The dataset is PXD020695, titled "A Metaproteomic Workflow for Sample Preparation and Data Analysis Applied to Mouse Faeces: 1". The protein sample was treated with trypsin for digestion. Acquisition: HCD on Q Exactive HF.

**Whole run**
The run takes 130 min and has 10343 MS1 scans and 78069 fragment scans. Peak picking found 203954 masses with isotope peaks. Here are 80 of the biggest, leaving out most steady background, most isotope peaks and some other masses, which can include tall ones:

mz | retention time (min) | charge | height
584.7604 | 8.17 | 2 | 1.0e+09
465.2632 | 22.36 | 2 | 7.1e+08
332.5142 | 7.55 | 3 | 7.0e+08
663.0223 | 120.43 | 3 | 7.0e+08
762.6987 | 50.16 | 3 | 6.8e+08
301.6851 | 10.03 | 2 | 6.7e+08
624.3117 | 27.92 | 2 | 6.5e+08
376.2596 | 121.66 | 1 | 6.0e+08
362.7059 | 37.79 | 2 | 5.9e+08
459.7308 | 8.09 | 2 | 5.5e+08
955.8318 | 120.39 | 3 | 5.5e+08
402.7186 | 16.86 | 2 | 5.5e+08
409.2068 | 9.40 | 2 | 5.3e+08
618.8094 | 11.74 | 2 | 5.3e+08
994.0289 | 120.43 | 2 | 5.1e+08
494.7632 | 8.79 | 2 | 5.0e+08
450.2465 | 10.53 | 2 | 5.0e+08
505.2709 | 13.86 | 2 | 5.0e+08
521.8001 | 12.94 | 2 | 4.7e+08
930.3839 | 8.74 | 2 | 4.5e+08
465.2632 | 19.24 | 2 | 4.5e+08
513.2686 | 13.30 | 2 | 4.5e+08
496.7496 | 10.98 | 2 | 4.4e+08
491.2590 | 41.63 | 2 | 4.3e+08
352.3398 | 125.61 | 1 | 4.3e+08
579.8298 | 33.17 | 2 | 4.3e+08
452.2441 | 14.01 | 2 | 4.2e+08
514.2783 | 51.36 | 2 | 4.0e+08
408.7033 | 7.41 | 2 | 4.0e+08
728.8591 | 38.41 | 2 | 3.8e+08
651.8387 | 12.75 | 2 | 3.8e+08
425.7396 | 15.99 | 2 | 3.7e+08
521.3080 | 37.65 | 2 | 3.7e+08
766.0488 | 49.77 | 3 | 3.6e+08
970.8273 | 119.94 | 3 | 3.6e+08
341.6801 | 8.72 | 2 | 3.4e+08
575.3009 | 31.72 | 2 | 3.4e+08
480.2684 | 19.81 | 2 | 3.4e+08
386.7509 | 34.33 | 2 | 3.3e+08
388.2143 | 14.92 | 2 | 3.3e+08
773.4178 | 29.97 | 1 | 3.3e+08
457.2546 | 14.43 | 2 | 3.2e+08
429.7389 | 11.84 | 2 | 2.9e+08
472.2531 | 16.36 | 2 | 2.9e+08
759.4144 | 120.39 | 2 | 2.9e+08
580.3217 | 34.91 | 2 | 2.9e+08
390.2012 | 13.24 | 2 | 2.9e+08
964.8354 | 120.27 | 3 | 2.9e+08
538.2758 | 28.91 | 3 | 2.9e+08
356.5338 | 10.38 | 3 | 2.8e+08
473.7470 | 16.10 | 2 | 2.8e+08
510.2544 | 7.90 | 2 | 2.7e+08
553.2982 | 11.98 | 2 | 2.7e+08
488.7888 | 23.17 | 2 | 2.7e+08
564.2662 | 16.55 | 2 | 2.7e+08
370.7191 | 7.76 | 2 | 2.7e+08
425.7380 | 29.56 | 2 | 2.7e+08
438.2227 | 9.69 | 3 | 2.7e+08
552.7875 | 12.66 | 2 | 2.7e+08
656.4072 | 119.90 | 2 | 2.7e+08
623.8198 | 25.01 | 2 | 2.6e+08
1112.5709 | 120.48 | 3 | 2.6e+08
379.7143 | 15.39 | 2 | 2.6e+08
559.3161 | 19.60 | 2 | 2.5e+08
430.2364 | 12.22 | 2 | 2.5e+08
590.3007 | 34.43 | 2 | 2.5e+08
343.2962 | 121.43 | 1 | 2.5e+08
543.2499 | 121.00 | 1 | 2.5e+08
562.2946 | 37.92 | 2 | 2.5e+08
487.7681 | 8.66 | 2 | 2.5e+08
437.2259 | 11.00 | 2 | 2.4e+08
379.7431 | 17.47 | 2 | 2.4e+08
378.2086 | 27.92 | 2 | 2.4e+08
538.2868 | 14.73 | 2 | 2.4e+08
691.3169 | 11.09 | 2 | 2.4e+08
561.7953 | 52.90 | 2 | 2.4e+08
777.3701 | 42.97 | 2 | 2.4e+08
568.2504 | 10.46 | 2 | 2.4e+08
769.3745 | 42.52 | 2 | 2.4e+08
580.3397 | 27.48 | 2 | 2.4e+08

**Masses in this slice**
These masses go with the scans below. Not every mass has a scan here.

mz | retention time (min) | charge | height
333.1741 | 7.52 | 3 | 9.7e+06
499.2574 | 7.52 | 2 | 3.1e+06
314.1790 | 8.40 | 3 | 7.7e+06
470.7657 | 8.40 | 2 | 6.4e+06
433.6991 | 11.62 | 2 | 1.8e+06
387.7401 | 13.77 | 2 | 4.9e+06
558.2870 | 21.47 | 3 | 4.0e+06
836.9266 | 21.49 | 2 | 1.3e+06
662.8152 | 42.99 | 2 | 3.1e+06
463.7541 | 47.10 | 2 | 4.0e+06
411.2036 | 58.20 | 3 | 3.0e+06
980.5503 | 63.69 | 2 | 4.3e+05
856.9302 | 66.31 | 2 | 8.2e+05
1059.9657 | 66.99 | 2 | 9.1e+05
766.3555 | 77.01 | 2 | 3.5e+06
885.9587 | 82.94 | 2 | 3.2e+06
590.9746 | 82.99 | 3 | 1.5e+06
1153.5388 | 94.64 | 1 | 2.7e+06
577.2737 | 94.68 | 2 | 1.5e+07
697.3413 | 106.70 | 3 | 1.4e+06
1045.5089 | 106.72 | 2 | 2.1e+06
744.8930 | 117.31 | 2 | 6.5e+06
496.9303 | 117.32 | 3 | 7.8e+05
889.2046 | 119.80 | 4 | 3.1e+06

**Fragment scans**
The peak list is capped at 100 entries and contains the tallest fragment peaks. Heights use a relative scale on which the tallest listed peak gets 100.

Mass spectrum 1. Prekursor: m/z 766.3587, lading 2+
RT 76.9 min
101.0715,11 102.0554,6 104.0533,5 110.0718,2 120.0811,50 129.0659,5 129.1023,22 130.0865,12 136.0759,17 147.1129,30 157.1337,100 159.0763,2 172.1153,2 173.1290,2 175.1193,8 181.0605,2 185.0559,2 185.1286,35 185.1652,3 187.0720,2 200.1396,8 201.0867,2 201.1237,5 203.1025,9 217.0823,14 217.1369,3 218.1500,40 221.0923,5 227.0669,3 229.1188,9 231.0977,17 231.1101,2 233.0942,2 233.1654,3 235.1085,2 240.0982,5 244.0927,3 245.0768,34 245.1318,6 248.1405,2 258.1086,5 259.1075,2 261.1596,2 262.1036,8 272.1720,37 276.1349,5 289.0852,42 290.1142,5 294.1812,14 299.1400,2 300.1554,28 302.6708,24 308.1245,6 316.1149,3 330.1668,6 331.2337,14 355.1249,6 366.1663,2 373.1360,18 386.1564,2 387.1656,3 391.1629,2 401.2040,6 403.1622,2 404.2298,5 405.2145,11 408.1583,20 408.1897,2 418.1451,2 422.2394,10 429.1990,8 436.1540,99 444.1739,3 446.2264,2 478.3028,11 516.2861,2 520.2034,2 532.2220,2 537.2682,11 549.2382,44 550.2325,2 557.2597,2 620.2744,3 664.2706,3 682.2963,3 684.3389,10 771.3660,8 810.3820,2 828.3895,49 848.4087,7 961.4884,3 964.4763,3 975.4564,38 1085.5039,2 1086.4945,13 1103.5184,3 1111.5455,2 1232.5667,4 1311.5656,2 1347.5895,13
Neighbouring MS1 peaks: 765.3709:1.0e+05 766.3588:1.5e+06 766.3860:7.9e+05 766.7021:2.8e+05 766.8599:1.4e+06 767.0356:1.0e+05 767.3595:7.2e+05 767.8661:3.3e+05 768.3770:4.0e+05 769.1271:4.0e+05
Likeliest peptide: AIDEQFGSFDQFK
Assignment confidence: moderate
Could also be: none
Peak identities: 101.0715 -> Q immonium, 102.0554 -> E immonium, 120.0811 -> F immonium, 129.1023 -> y1-H2O, 130.0865 -> y1-NH3, 147.1129 -> y1, 157.1337 -> a2, 185.1286 -> b2, 294.1812 -> y2, 300.1554 -> b3, 355.1249 -> int. DEQ-H2O, 373.1360 -> int. DEQ, 391.1629 -> int. FDQ, 401.2040 -> a4, 404.2298 -> y3-H2O, 405.2145 -> y3-NH3, 422.2394 -> y3, 429.1990 -> b4, 520.2034 -> int. DEQF, 537.2682 -> y4, 557.2597 -> b5, 684.3389 -> y5, 771.3660 -> y6, 810.3820 -> y7-H2O, 828.3895 -> y7, 975.4564 -> y8, 1085.5039 -> y9-H2O, 1086.4945 -> y9-NH3, 1103.5184 -> y9, 1232.5667 -> y10, 1347.5895 -> y11

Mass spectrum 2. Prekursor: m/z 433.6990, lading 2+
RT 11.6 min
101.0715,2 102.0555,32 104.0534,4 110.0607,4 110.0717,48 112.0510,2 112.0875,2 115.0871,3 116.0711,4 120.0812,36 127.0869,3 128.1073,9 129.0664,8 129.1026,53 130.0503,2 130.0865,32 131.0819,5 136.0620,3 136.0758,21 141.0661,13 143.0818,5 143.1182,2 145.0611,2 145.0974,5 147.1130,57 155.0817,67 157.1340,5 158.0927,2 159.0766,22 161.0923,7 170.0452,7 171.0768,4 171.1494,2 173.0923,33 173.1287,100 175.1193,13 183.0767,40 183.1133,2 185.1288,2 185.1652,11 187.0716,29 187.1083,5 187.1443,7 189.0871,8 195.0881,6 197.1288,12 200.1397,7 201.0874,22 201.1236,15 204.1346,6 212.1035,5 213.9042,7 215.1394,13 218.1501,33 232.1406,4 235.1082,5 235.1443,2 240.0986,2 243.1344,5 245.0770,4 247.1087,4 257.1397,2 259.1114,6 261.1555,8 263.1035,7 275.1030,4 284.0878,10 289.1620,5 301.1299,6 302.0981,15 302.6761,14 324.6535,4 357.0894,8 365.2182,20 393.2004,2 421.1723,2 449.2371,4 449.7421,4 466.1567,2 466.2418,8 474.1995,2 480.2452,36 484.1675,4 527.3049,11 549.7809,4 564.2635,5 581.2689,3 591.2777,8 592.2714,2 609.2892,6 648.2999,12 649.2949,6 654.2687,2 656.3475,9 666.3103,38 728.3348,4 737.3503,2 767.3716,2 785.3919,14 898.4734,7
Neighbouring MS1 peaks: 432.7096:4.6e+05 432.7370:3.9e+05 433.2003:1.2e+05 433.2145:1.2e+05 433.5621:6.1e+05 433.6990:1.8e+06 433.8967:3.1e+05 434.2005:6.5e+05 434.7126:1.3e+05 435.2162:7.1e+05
Likeliest peptide: EAGEDFAK
Assignment confidence: very strong
Could also be: none
Peak identities: 102.0555 -> a1, 120.0812 -> F immonium, 129.1026 -> y1-H2O, 130.0865 -> y1-NH3, 147.1130 -> y1, 173.0923 -> a2, 183.0767 -> b2-H2O, 200.1397 -> y2-H2O, 201.0874 -> b2, 201.1236 -> y2-NH3, 218.1501 -> y2, 240.0986 -> b3-H2O, 284.0878 -> int. GED-H2O, 302.0981 -> int. GED, 324.6535 -> y6-H2O++, 365.2182 -> y3, 480.2452 -> y4, 484.1675 -> b5-H2O, 591.2777 -> y5-H2O, 609.2892 -> y5, 648.2999 -> y6-H2O, 666.3103 -> y6, 737.3503 -> y7

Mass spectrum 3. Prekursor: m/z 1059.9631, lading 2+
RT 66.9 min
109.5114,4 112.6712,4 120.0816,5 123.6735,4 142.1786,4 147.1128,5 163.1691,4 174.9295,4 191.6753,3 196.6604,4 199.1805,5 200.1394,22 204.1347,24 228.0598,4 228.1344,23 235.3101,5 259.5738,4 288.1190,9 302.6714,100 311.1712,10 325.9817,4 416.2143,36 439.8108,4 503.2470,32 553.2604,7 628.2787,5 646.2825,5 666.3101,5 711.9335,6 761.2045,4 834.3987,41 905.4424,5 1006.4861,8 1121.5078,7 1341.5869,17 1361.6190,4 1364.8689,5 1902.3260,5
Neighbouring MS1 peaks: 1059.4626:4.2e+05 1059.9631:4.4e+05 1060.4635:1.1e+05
Likeliest peptide: NLTEGMMGYDTAPAYSPDGK via the M+1 peak
Assignment confidence: very strong
Could also be: none
Peak identities: 147.1128 -> y1, 200.1394 -> a2, 204.1347 -> y2, 228.1344 -> b2, 288.1190 -> int. TEG, 311.1712 -> b3-H2O, 416.2143 -> y4, 503.2470 -> y5, 628.2787 -> b6-H2O, 646.2825 -> b6, 666.3101 -> y6, 834.3987 -> y8, 905.4424 -> y9, 1006.4861 -> y10, 1121.5078 -> y11, 1341.5869 -> y13

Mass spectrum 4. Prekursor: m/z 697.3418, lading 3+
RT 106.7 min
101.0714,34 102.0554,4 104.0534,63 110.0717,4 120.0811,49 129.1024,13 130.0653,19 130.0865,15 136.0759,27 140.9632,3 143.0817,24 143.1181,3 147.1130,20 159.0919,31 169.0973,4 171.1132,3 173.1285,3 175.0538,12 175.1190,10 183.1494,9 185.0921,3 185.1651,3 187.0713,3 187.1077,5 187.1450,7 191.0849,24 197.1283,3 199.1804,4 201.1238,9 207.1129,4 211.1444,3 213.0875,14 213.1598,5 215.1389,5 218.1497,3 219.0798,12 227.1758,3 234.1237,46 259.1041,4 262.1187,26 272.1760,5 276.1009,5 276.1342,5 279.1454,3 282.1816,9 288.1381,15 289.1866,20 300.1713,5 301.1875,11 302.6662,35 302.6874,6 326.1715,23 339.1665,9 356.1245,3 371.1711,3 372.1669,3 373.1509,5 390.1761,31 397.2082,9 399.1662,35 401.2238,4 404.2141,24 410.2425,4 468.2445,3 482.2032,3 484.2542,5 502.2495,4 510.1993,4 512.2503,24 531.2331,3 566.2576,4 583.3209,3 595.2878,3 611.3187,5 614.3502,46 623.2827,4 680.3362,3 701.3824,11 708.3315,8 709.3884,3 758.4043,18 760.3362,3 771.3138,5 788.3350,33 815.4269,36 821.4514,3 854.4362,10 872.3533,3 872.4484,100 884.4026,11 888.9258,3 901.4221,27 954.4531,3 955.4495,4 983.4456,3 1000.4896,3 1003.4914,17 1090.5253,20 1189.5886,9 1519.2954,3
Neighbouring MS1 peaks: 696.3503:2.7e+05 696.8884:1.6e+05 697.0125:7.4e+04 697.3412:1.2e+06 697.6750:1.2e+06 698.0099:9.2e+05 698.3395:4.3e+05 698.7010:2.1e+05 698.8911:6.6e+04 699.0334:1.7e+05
Likeliest peptide: NFQPDWIVAM[Oxidation]GGGSPIDAAK
Assignment confidence: very strong
Could also be: none
Peak identities: 101.0714 -> Q immonium, 104.0534 -> M immonium, 120.0811 -> F immonium, 129.1024 -> y1-H2O, 130.0865 -> y1-NH3, 143.0817 -> int. AA, 143.1181 -> int. VA-CO, 147.1130 -> y1, 159.0919 -> W immonium, 171.1132 -> int. VA, 183.1494 -> int. PI-CO, 185.0921 -> int. SP, 185.1651 -> int. IV-CO, 187.0713 -> int. DA, 191.0849 -> int. AM[Oxidation]-CO, 201.1238 -> y2-NH3, 211.1444 -> int. PI, 213.0875 -> int. PD, 213.1598 -> int. IV, 218.1497 -> y2, 219.0798 -> int. AM[Oxidation], 234.1237 -> a2, 259.1041 -> int. GGGS, 262.1187 -> b2, 272.1760 -> int. WI-CO, 276.1009 -> int. AM[Oxidation]G, 276.1342 -> int. FQ, 289.1866 -> y3, 300.1713 -> int. WI, 326.1715 -> int. PID, 372.1669 -> b3-H2O, 373.1509 -> b3-NH3, 390.1761 -> b3, 397.2082 -> int. PIDA, 399.1662 -> int. PDW, 404.2141 -> y4, 468.2445 -> int. PIDAA, 512.2503 -> int. PDWI, 611.3187 -> int. PDWIV, 614.3502 -> y6, 701.3824 -> y7, 758.4043 -> y8, 760.3362 -> a6, 771.3138 -> b6-NH3, 788.3350 -> b6, 815.4269 -> y9, 854.4362 -> y10-H2O, 872.4484 -> y10, 884.4026 -> b7-NH3, 901.4221 -> b7, 1000.4896 -> b8, 1090.5253 -> y12, 1189.5886 -> y13

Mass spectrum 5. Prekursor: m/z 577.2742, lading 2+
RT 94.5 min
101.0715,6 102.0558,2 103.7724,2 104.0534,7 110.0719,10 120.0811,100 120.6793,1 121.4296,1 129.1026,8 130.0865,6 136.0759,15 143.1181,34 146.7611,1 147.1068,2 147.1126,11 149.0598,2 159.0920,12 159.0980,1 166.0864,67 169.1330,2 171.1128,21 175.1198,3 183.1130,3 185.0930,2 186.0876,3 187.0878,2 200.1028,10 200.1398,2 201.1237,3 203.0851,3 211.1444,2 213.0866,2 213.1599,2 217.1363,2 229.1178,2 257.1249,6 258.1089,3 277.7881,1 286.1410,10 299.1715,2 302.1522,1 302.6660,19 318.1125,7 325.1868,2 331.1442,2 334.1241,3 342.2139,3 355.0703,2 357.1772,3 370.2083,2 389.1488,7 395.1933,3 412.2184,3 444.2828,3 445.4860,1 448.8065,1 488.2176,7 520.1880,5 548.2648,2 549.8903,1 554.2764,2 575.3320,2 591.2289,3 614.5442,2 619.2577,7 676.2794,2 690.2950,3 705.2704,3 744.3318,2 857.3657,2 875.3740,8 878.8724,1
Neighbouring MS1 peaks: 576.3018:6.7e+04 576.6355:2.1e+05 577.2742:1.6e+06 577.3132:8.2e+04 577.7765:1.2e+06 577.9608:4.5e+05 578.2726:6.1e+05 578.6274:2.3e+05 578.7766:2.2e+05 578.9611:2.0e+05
Likeliest peptide: VADAMMAQGIF
Assignment confidence: strong
Could also be: none
Peak identities: 101.0715 -> Q immonium, 104.0534 -> M immonium, 120.0811 -> F immonium, 143.1181 -> a2, 166.0864 -> y1, 171.1128 -> b2, 186.0876 -> int. QG, 200.1028 -> int. AQ, 203.0851 -> int. AM, 257.1249 -> int. AQG, 258.1089 -> int. ADA, 286.1410 -> b3, 299.1715 -> int. QGI, 318.1125 -> int. DAM, 331.1442 -> int. MAQ, 334.1241 -> int. AMM, 357.1772 -> b4, 370.2083 -> int. AQGI, 389.1488 -> int. ADAM, 488.2176 -> b5, 619.2577 -> b6, 690.2950 -> b7, 857.3657 -> b9-H2O, 875.3740 -> b9

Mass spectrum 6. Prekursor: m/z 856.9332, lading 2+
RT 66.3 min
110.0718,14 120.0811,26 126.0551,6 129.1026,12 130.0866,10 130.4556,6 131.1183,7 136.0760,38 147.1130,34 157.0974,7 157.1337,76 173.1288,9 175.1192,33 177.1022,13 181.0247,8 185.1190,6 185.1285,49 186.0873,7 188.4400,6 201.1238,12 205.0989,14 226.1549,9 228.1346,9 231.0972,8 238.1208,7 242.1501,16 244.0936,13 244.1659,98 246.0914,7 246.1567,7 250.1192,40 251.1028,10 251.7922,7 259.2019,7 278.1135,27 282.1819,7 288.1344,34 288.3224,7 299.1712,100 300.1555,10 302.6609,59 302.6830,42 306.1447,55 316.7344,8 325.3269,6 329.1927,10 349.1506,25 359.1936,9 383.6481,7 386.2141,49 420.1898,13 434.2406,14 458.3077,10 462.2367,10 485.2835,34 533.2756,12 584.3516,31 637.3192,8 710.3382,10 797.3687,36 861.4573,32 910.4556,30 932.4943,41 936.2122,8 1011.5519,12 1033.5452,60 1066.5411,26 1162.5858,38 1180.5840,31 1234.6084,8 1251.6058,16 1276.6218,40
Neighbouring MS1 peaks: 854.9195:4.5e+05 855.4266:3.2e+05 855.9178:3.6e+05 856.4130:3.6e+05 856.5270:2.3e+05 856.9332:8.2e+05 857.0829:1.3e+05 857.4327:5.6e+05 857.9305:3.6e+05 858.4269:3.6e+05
Likeliest peptide: AINYANGVLSYTSDPK
Assignment confidence: very strong
Could also be: none
Peak identities: 129.1026 -> y1-H2O, 130.0866 -> y1-NH3, 136.0760 -> Y immonium, 147.1130 -> y1, 157.1337 -> a2, 185.1285 -> b2, 226.1549 -> y2-H2O, 244.1659 -> y2, 299.1712 -> b3, 349.1506 -> int. NYA, 359.1936 -> y3, 434.2406 -> a4, 462.2367 -> b4, 533.2756 -> b5, 710.3382 -> y6, 797.3687 -> y7, 910.4556 -> y8, 1066.5411 -> y10, 1162.5858 -> y11-H2O, 1180.5840 -> y11, 1234.6084 -> y12-NH3

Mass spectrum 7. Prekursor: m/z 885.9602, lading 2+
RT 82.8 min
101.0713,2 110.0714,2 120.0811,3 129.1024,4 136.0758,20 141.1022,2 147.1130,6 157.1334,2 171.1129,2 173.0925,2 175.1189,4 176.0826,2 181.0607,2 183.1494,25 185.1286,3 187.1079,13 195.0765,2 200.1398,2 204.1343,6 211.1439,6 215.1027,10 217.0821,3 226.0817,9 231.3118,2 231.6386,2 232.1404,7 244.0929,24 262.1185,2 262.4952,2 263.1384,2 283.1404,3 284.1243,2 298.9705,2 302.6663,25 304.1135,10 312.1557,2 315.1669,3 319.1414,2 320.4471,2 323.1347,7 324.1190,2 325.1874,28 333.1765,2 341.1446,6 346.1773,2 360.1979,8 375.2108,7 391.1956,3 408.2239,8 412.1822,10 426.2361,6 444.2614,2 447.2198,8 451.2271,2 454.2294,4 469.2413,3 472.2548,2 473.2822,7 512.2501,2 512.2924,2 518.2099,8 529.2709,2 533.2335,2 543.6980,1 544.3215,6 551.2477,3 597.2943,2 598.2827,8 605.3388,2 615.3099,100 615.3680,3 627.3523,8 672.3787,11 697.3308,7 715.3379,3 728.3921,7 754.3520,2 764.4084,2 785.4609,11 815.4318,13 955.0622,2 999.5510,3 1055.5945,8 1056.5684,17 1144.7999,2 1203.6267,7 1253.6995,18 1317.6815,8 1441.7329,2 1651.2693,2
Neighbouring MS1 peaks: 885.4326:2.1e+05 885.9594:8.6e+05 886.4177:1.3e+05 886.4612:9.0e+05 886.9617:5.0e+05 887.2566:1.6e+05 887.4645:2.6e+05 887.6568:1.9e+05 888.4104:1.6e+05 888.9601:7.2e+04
Likeliest peptide: DVSDTPTGNVIQALQGR
Assignment confidence: strong
Could also be: none
Peak identities: 101.0713 -> Q immonium, 175.1189 -> y1, 187.1079 -> a2, 215.1027 -> b2, 232.1404 -> y2, 284.1243 -> b3-H2O, 360.1979 -> y3, 473.2822 -> y4, 518.2099 -> b5, 544.3215 -> y5, 627.3523 -> y12++, 672.3787 -> y6, 785.4609 -> y7, 1055.5945 -> y10, 1253.6995 -> y12

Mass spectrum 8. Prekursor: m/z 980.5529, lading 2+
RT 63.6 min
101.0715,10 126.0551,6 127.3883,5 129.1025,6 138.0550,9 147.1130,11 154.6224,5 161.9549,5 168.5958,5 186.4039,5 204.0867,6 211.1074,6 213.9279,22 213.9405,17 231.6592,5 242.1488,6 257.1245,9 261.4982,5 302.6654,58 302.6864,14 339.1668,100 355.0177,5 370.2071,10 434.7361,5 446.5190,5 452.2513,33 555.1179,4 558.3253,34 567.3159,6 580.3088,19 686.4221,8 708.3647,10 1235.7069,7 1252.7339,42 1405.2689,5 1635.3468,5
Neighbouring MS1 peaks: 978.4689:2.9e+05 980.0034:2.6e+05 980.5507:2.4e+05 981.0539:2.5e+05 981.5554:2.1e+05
Likeliest peptide: [Gln->pyro-Glu]-QVQLQQPGAELVKPGASVK
Assignment confidence: strong
Could also be: none
Peak identities: 101.0715 -> Q immonium, 129.1025 -> y1-H2O, 147.1130 -> y1, 211.1074 -> b2, 242.1488 -> int. QL, 257.1245 -> int. QQ, 339.1668 -> b3, 370.2071 -> int. QLQ, 452.2513 -> b4, 558.3253 -> y6, 567.3159 -> int. PGAELV, 580.3088 -> b5, 686.4221 -> y7, 708.3647 -> b6, 1235.7069 -> y13-NH3, 1252.7339 -> y13

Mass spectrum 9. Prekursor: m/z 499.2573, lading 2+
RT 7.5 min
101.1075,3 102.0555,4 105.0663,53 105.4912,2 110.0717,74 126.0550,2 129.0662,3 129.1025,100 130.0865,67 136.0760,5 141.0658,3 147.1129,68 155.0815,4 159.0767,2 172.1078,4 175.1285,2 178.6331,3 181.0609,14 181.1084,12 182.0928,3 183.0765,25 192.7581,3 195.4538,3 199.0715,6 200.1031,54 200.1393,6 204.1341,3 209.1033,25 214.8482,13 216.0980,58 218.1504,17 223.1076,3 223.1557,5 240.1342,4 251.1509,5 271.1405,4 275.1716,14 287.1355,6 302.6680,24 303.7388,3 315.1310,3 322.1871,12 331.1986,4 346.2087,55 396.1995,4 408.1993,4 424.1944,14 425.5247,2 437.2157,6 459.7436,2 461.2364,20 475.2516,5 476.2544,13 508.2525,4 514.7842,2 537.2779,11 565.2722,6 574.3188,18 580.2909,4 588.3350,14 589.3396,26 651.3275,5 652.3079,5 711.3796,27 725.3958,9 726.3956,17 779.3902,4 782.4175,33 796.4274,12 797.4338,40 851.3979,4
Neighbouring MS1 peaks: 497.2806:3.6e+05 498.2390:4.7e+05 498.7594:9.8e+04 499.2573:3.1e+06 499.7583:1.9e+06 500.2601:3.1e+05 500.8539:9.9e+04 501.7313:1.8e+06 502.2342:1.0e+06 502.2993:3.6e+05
Likeliest peptide: SQAHIDAGAK
Assignment confidence: very strong
Could also be: none
Peak identities: 101.1075 -> K immonium, 110.0717 -> H immonium, 129.0662 -> int. AG, 129.1025 -> y1-H2O, 130.0865 -> y1-NH3, 147.1129 -> y1, 172.1078 -> int. QA-CO, 181.1084 -> int. AH-CO, 199.0715 -> b2-NH3, 200.1031 -> int. QA, 200.1393 -> y2-H2O, 209.1033 -> int. AH, 216.0980 -> b2, 218.1504 -> y2, 223.1557 -> int. HI-CO, 251.1509 -> int. HI, 275.1716 -> y3, 287.1355 -> b3, 315.1310 -> int. DAGA, 322.1871 -> int. AHI, 346.2087 -> y4, 396.1995 -> a4, 424.1944 -> b4, 437.2157 -> int. AHID, 461.2364 -> y5, 537.2779 -> b5, 574.3188 -> y6, 652.3079 -> b6, 711.3796 -> y7, 782.4175 -> y8, 851.3979 -> b9

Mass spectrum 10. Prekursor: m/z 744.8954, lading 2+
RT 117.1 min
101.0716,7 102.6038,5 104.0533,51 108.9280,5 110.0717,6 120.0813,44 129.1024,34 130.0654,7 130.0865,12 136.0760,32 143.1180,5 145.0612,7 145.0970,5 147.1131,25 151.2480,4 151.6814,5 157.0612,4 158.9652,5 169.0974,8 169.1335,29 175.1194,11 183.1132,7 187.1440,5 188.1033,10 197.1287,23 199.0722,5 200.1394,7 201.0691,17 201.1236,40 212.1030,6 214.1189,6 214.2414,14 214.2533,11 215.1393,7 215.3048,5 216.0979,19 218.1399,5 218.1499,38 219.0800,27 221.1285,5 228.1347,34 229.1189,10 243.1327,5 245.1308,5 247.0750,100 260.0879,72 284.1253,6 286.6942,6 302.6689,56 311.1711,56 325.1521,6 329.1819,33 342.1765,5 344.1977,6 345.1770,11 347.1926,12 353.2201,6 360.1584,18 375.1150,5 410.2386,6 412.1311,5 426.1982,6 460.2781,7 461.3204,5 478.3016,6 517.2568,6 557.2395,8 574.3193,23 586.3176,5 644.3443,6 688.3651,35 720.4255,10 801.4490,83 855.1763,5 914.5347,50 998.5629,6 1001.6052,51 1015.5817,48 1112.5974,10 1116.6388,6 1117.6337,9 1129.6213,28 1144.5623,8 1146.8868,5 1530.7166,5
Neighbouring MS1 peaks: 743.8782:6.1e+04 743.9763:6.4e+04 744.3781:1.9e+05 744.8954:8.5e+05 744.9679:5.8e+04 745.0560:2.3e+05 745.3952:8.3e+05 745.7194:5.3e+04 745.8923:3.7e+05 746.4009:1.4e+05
Likeliest peptide: MDINTILNNLEAK
Assignment confidence: very strong
Could also be: none
Peak identities: 104.0533 -> M immonium, 129.1024 -> y1-H2O, 130.0865 -> y1-NH3, 147.1131 -> y1, 187.1440 -> int. TI-CO, 188.1033 -> int. NT-CO, 197.1287 -> int. TI-H2O, 200.1394 -> y2-H2O, 201.1236 -> y2-NH3, 215.1393 -> int. TI, 216.0979 -> int. NT, 218.1499 -> y2, 219.0800 -> a2, 228.1347 -> int. IN, 229.1189 -> int. DI, 243.1327 -> int. LE, 247.0750 -> b2, 329.1819 -> y3-H2O, 342.1765 -> int. LNN, 347.1926 -> y3, 360.1584 -> b3, 460.2781 -> y4, 557.2395 -> b5-H2O, 574.3193 -> y5, 688.3651 -> y6, 801.4490 -> y7, 914.5347 -> y8, 998.5629 -> y9-NH3, 1015.5817 -> y9, 1112.5974 -> y10-NH3, 1129.6213 -> y10

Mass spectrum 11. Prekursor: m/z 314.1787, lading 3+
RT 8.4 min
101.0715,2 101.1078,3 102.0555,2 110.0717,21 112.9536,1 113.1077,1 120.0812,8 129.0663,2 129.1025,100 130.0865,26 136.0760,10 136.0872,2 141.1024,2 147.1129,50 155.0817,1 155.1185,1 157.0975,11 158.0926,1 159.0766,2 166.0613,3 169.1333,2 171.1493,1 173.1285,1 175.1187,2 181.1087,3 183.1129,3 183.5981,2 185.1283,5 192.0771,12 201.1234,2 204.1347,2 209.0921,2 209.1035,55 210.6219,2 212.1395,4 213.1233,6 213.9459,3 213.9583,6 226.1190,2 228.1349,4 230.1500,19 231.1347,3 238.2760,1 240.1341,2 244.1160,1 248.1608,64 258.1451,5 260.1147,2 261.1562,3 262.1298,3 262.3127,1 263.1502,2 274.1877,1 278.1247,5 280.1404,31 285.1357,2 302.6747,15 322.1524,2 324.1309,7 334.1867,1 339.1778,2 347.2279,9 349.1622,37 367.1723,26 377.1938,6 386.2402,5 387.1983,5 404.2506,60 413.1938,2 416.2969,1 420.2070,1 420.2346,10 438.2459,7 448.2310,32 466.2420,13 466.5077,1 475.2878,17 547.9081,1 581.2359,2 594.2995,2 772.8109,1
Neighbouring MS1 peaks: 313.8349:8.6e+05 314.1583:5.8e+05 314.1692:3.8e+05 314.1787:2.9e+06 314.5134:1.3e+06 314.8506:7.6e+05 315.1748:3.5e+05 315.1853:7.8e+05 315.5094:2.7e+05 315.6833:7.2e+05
Likeliest peptide: AHASVAGVTK
Assignment confidence: very strong
Could also be: none
Peak identities: 101.0715 -> int. AG-CO, 101.1078 -> K immonium, 110.0717 -> H immonium, 129.0663 -> int. AG, 129.1025 -> y1-H2O, 130.0865 -> y1-NH3, 147.1129 -> y1, 157.0975 -> int. GV, 159.0766 -> int. AS, 173.1285 -> int. VT-CO, 181.1087 -> a2, 183.1129 -> int. VT-H2O, 201.1234 -> int. VT, 209.1035 -> b2, 228.1349 -> int. VAG, 230.1500 -> y2-H2O, 231.1347 -> y2-NH3, 240.1341 -> int. ASV-H2O, 248.1608 -> y2, 258.1451 -> int. ASV, 262.1298 -> b3-H2O, 280.1404 -> b3, 339.1778 -> a4, 347.2279 -> y3, 349.1622 -> b4-H2O, 367.1723 -> b4, 386.2402 -> y4-H2O, 404.2506 -> y4, 438.2459 -> a5, 448.2310 -> b5-H2O, 466.2420 -> b5, 475.2878 -> y5, 594.2995 -> b7

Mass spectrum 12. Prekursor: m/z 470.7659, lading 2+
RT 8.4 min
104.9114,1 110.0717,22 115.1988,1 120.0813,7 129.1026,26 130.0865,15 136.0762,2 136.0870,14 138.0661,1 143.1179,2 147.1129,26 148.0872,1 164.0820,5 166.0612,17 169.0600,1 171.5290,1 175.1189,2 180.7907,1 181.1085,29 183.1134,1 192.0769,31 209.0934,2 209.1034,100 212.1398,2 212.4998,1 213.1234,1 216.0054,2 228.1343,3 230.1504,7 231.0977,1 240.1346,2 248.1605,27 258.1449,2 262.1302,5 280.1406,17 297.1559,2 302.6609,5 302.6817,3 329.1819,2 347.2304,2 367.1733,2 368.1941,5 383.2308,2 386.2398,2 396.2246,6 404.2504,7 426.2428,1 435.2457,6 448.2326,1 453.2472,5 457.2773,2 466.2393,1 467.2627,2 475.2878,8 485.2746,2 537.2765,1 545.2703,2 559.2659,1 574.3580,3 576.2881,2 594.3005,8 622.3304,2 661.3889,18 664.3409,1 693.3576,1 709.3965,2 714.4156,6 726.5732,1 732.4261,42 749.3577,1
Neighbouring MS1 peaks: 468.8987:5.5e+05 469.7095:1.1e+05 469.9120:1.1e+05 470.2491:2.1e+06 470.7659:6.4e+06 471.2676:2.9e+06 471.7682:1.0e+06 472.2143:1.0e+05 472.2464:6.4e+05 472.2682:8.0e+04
The same neutral mass as scan 11, at another charge and at about the same time. Recurring here: scan 11's b4, b5, b7, y1, y2, y3, y4 and y5.
Likeliest peptide: AHASVAGVTK
Assignment confidence: very strong
Could also be: none
Peak identities: 110.0717 -> H immonium, 129.1026 -> y1-H2O, 130.0865 -> y1-NH3, 147.1129 -> y1, 181.1085 -> a2, 209.1034 -> b2, 228.1343 -> int. VAG, 230.1504 -> y2-H2O, 240.1346 -> int. ASV-H2O, 248.1605 -> y2, 258.1449 -> int. ASV, 262.1302 -> b3-H2O, 280.1406 -> b3, 329.1819 -> int. ASVA, 347.2304 -> y3, 367.1733 -> b4, 386.2398 -> y4-H2O, 404.2504 -> y4, 426.2428 -> y9-H2O++, 435.2457 -> y9++, 448.2326 -> b5-H2O, 457.2773 -> y5-H2O, 466.2393 -> b5, 475.2878 -> y5, 537.2765 -> b6, 574.3580 -> y6, 576.2881 -> b7-H2O, 594.3005 -> b7, 661.3889 -> y7, 714.4156 -> y8-H2O, 732.4261 -> y8

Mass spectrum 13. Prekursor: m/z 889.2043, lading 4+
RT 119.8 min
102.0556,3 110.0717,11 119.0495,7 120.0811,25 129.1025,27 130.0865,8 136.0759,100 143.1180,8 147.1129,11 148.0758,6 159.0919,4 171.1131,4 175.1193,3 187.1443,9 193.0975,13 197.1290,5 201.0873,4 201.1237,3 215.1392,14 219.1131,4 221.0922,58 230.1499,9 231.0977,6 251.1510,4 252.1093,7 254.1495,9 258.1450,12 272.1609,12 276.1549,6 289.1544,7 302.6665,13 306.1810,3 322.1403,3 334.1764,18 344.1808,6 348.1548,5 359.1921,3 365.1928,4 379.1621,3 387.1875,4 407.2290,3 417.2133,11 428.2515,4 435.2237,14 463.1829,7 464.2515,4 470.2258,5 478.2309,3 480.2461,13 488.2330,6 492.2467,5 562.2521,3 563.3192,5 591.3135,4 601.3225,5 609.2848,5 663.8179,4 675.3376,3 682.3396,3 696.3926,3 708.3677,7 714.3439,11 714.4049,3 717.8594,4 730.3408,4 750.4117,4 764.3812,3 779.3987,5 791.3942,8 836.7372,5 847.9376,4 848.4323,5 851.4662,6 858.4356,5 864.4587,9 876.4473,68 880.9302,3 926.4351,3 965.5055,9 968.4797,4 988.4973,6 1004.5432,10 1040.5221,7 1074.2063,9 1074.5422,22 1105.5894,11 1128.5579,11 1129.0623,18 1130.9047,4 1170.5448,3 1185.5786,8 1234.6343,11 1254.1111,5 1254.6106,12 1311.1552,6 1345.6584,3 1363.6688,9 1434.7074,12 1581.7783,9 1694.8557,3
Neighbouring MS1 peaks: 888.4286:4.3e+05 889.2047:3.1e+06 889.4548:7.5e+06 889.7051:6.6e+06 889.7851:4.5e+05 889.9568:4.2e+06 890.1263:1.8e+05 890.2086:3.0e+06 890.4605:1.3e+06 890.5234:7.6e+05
Likeliest peptide: YGITGVTE[Methyl]IVHNPSYDVLFAEETKPGLEGFEK
Assignment confidence: strong
Could also be: none
Peak identities: 102.0556 -> E immonium, 110.0717 -> H immonium, 120.0811 -> F immonium, 129.1025 -> y1-H2O, 130.0865 -> y1-NH3, 136.0759 -> Y immonium, 143.1180 -> int. GI-CO, 147.1129 -> y1, 171.1131 -> int. GI, 187.1443 -> int. IT-CO, 193.0975 -> a2, 197.1290 -> int. IT-H2O, 201.0873 -> int. AE, 201.1237 -> int. VT, 215.1392 -> int. IT, 219.1131 -> int. FA, 221.0922 -> b2, 230.1499 -> int. TK, 231.0977 -> int. ET, 252.1093 -> int. HN, 254.1495 -> int. GIT-H2O, 258.1450 -> y2-H2O, 272.1609 -> int. GIT, 276.1549 -> y2, 306.1810 -> a3, 334.1764 -> b3, 344.1808 -> int. VTE[Methyl], 348.1548 -> int. PSY, 359.1921 -> int. ETK, 407.2290 -> a4, 417.2133 -> b4-H2O, 435.2237 -> b4, 463.1829 -> int. PSYD, 464.2515 -> a5, 480.2461 -> y4, 488.2330 -> int. EETK, 492.2467 -> b5, 562.2521 -> int. PSYDV, 563.3192 -> a6, 591.3135 -> b6, 609.2848 -> y5, 675.3376 -> int. PSYDVL, 682.3396 -> y12++, 717.8594 -> y13++, 779.3987 -> y7, 791.3942 -> y14++, 847.9376 -> y15++, 848.4323 -> y31++++, 858.4356 -> y8-H2O, 876.4473 -> y8, 880.9302 -> b16++, 988.4973 -> y26+++, 1004.5432 -> y9, 1040.5221 -> y28+++, 1074.2063 -> y29+++, 1074.5422 -> y29+++ iso1, 1105.5894 -> y10, 1128.5579 -> y20++, 1129.0623 -> y20++ iso1, 1130.9047 -> y31+++, 1185.5786 -> y21++, 1234.6343 -> y11, 1254.1111 -> y22++, 1254.6106 -> y22++ iso1, 1345.6584 -> y12-H2O, 1363.6688 -> y12, 1434.7074 -> y13, 1581.7783 -> y14, 1694.8557 -> y15

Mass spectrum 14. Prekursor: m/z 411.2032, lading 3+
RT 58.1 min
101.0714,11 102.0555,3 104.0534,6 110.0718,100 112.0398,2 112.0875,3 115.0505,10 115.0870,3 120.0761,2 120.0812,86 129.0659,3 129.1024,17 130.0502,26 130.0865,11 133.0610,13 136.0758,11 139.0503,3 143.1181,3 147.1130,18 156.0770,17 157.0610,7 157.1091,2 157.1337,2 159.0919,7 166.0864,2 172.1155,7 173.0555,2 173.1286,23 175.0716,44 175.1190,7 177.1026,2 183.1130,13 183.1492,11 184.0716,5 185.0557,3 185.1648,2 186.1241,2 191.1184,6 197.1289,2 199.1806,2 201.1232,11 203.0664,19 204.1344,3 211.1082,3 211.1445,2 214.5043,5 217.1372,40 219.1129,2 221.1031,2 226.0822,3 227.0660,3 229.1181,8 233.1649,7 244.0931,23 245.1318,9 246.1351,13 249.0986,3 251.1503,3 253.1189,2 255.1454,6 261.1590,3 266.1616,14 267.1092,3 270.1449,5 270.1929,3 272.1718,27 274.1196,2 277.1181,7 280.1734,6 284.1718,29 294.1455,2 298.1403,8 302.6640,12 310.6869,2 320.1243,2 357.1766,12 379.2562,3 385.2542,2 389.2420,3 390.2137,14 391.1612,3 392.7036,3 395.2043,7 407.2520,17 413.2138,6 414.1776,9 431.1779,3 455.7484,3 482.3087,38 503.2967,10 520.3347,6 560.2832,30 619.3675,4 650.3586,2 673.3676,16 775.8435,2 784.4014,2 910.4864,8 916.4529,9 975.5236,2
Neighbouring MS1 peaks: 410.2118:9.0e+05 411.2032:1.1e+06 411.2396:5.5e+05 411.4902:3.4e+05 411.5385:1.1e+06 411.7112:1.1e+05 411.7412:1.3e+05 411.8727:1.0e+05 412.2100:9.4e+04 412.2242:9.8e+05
Likeliest peptide: DSLDQIFEHK
Assignment confidence: very strong
Could also be: none
Peak identities: 101.0714 -> Q immonium, 102.0555 -> E immonium, 110.0718 -> H immonium, 120.0812 -> F immonium, 129.1024 -> y1-H2O, 130.0865 -> y1-NH3, 147.1130 -> y1, 175.0716 -> a2, 185.0557 -> b2-H2O, 203.0664 -> b2, 266.1616 -> y2-H2O, 284.1718 -> y2, 298.1403 -> b3-H2O, 357.1766 -> int. LDQ, 392.7036 -> y6-NH3++, 395.2043 -> y3-H2O, 413.2138 -> y3, 414.1776 -> int. FEH, 431.1779 -> b4, 560.2832 -> y4, 673.3676 -> y5, 784.4014 -> y6-NH3, 916.4529 -> y7

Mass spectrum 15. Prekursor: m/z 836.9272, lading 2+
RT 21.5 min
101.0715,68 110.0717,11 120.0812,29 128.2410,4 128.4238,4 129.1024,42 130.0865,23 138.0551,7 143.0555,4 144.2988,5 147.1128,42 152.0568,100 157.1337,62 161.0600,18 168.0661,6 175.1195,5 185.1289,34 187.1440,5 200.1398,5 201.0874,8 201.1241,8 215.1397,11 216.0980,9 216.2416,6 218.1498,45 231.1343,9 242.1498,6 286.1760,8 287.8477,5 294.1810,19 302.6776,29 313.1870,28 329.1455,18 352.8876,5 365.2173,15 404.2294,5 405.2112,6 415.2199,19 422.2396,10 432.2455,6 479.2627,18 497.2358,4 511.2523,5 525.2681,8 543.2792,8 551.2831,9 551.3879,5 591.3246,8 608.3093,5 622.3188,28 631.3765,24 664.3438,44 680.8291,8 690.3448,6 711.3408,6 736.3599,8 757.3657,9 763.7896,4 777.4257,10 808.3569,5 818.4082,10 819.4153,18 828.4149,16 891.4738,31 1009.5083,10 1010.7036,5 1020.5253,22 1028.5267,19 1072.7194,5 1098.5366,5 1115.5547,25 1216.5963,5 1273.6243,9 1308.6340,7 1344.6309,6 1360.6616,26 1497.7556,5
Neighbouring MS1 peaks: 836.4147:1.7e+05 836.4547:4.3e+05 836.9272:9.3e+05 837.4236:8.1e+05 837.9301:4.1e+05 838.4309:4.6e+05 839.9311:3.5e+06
Likeliest peptide: ALQSGTSHNLGQNFAK
Assignment confidence: very strong
Could also be: none
Peak identities: 101.0715 -> Q immonium, 110.0717 -> H immonium, 120.0812 -> F immonium, 129.1024 -> y1-H2O, 130.0865 -> y1-NH3, 147.1128 -> y1, 157.1337 -> a2, 185.1289 -> b2, 200.1398 -> y2-H2O, 201.1241 -> y2-NH3, 216.0980 -> int. QS, 218.1498 -> y2, 242.1498 -> int. LQ, 313.1870 -> b3, 365.2173 -> y3, 479.2627 -> y4, 664.3438 -> y6, 680.8291 -> y13++, 736.3599 -> y14-NH3++, 777.4257 -> y7, 828.4149 -> precursor-NH3++, 891.4738 -> y8, 1009.5083 -> b10, 1028.5267 -> y9, 1098.5366 -> y10-NH3, 1115.5547 -> y10, 1216.5963 -> y11, 1273.6243 -> y12, 1308.6340 -> b13, 1360.6616 -> y13

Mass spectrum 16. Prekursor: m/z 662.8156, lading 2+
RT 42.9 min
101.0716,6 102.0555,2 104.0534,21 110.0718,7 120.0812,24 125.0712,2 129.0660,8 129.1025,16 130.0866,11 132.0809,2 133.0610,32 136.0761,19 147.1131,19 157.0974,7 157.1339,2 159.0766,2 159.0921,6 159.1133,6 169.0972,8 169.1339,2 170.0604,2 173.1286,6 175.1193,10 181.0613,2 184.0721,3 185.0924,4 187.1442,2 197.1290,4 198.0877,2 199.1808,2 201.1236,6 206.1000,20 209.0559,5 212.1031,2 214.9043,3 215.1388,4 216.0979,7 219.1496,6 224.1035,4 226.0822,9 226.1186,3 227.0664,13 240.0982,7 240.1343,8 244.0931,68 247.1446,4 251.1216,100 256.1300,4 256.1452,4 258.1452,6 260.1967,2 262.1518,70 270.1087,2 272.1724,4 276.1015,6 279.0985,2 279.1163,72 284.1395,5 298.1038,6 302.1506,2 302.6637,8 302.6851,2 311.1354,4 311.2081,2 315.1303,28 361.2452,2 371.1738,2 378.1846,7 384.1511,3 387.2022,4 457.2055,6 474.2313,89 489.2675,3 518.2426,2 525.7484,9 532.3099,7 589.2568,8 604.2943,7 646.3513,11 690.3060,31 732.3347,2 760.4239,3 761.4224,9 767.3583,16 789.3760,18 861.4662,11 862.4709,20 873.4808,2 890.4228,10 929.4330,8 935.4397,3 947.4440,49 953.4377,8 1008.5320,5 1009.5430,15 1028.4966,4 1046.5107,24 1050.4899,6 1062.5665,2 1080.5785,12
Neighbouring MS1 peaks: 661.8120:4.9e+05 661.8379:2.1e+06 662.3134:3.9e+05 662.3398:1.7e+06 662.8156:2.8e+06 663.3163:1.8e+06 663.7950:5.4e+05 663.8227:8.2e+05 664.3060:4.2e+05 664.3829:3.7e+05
Likeliest peptide: MFVGTVTDPDSR
Assignment confidence: very strong
Could also be: none
Peak identities: 104.0534 -> M immonium, 120.0812 -> F immonium, 129.1025 -> int. VG-CO, 157.0974 -> int. VG, 159.0766 -> int. GT, 173.1286 -> int. TV-CO, 175.1193 -> y1, 201.1236 -> int. TV, 219.1496 -> int. FV-CO, 240.1343 -> int. VGT-H2O, 247.1446 -> int. FV, 251.1216 -> a2, 258.1452 -> int. VGT, 262.1518 -> y2, 279.1163 -> b2, 378.1846 -> b3, 457.2055 -> y4-NH3, 474.2313 -> y4, 518.2426 -> b5-H2O, 589.2568 -> y5, 690.3060 -> y6, 789.3760 -> y7, 890.4228 -> y8, 929.4330 -> y9-H2O, 947.4440 -> y9, 1028.4966 -> y10-H2O, 1046.5107 -> y10

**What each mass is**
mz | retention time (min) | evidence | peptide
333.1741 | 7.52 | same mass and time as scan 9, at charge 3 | SQAHIDAGAK
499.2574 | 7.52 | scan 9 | SQAHIDAGAK
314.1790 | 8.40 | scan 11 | AHASVAGVTK
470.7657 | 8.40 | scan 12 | AHASVAGVTK
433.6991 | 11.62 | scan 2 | EAGEDFAK
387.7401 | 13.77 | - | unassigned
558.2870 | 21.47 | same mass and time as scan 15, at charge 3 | ALQSGTSHNLGQNFAK
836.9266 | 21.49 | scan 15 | ALQSGTSHNLGQNFAK
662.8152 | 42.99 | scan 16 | MFVGTVTDPDSR
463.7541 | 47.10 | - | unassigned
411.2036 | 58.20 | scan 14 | DSLDQIFEHK
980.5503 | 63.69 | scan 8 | [Gln->pyro-Glu]-QVQLQQPGAELVKPGASVK
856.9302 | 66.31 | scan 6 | AINYANGVLSYTSDPK
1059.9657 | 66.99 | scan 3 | NLTEGMMGYDTAPAYSPDGK via the M+1 peak
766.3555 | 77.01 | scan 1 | AIDEQFGSFDQFK (uncertain)
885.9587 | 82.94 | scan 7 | DVSDTPTGNVIQALQGR
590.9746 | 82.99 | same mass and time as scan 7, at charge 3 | DVSDTPTGNVIQALQGR
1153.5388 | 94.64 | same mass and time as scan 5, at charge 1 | VADAMMAQGIF
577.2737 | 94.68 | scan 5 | VADAMMAQGIF
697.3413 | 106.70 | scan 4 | NFQPDWIVAM[Oxidation]GGGSPIDAAK
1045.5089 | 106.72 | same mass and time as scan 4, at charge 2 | NFQPDWIVAM[Oxidation]GGGSPIDAAK
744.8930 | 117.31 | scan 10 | MDINTILNNLEAK
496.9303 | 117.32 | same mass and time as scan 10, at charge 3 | MDINTILNNLEAK
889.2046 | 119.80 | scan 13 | YGITGVTE[Methyl]IVHNPSYDVLFAEETKPGLEGFEK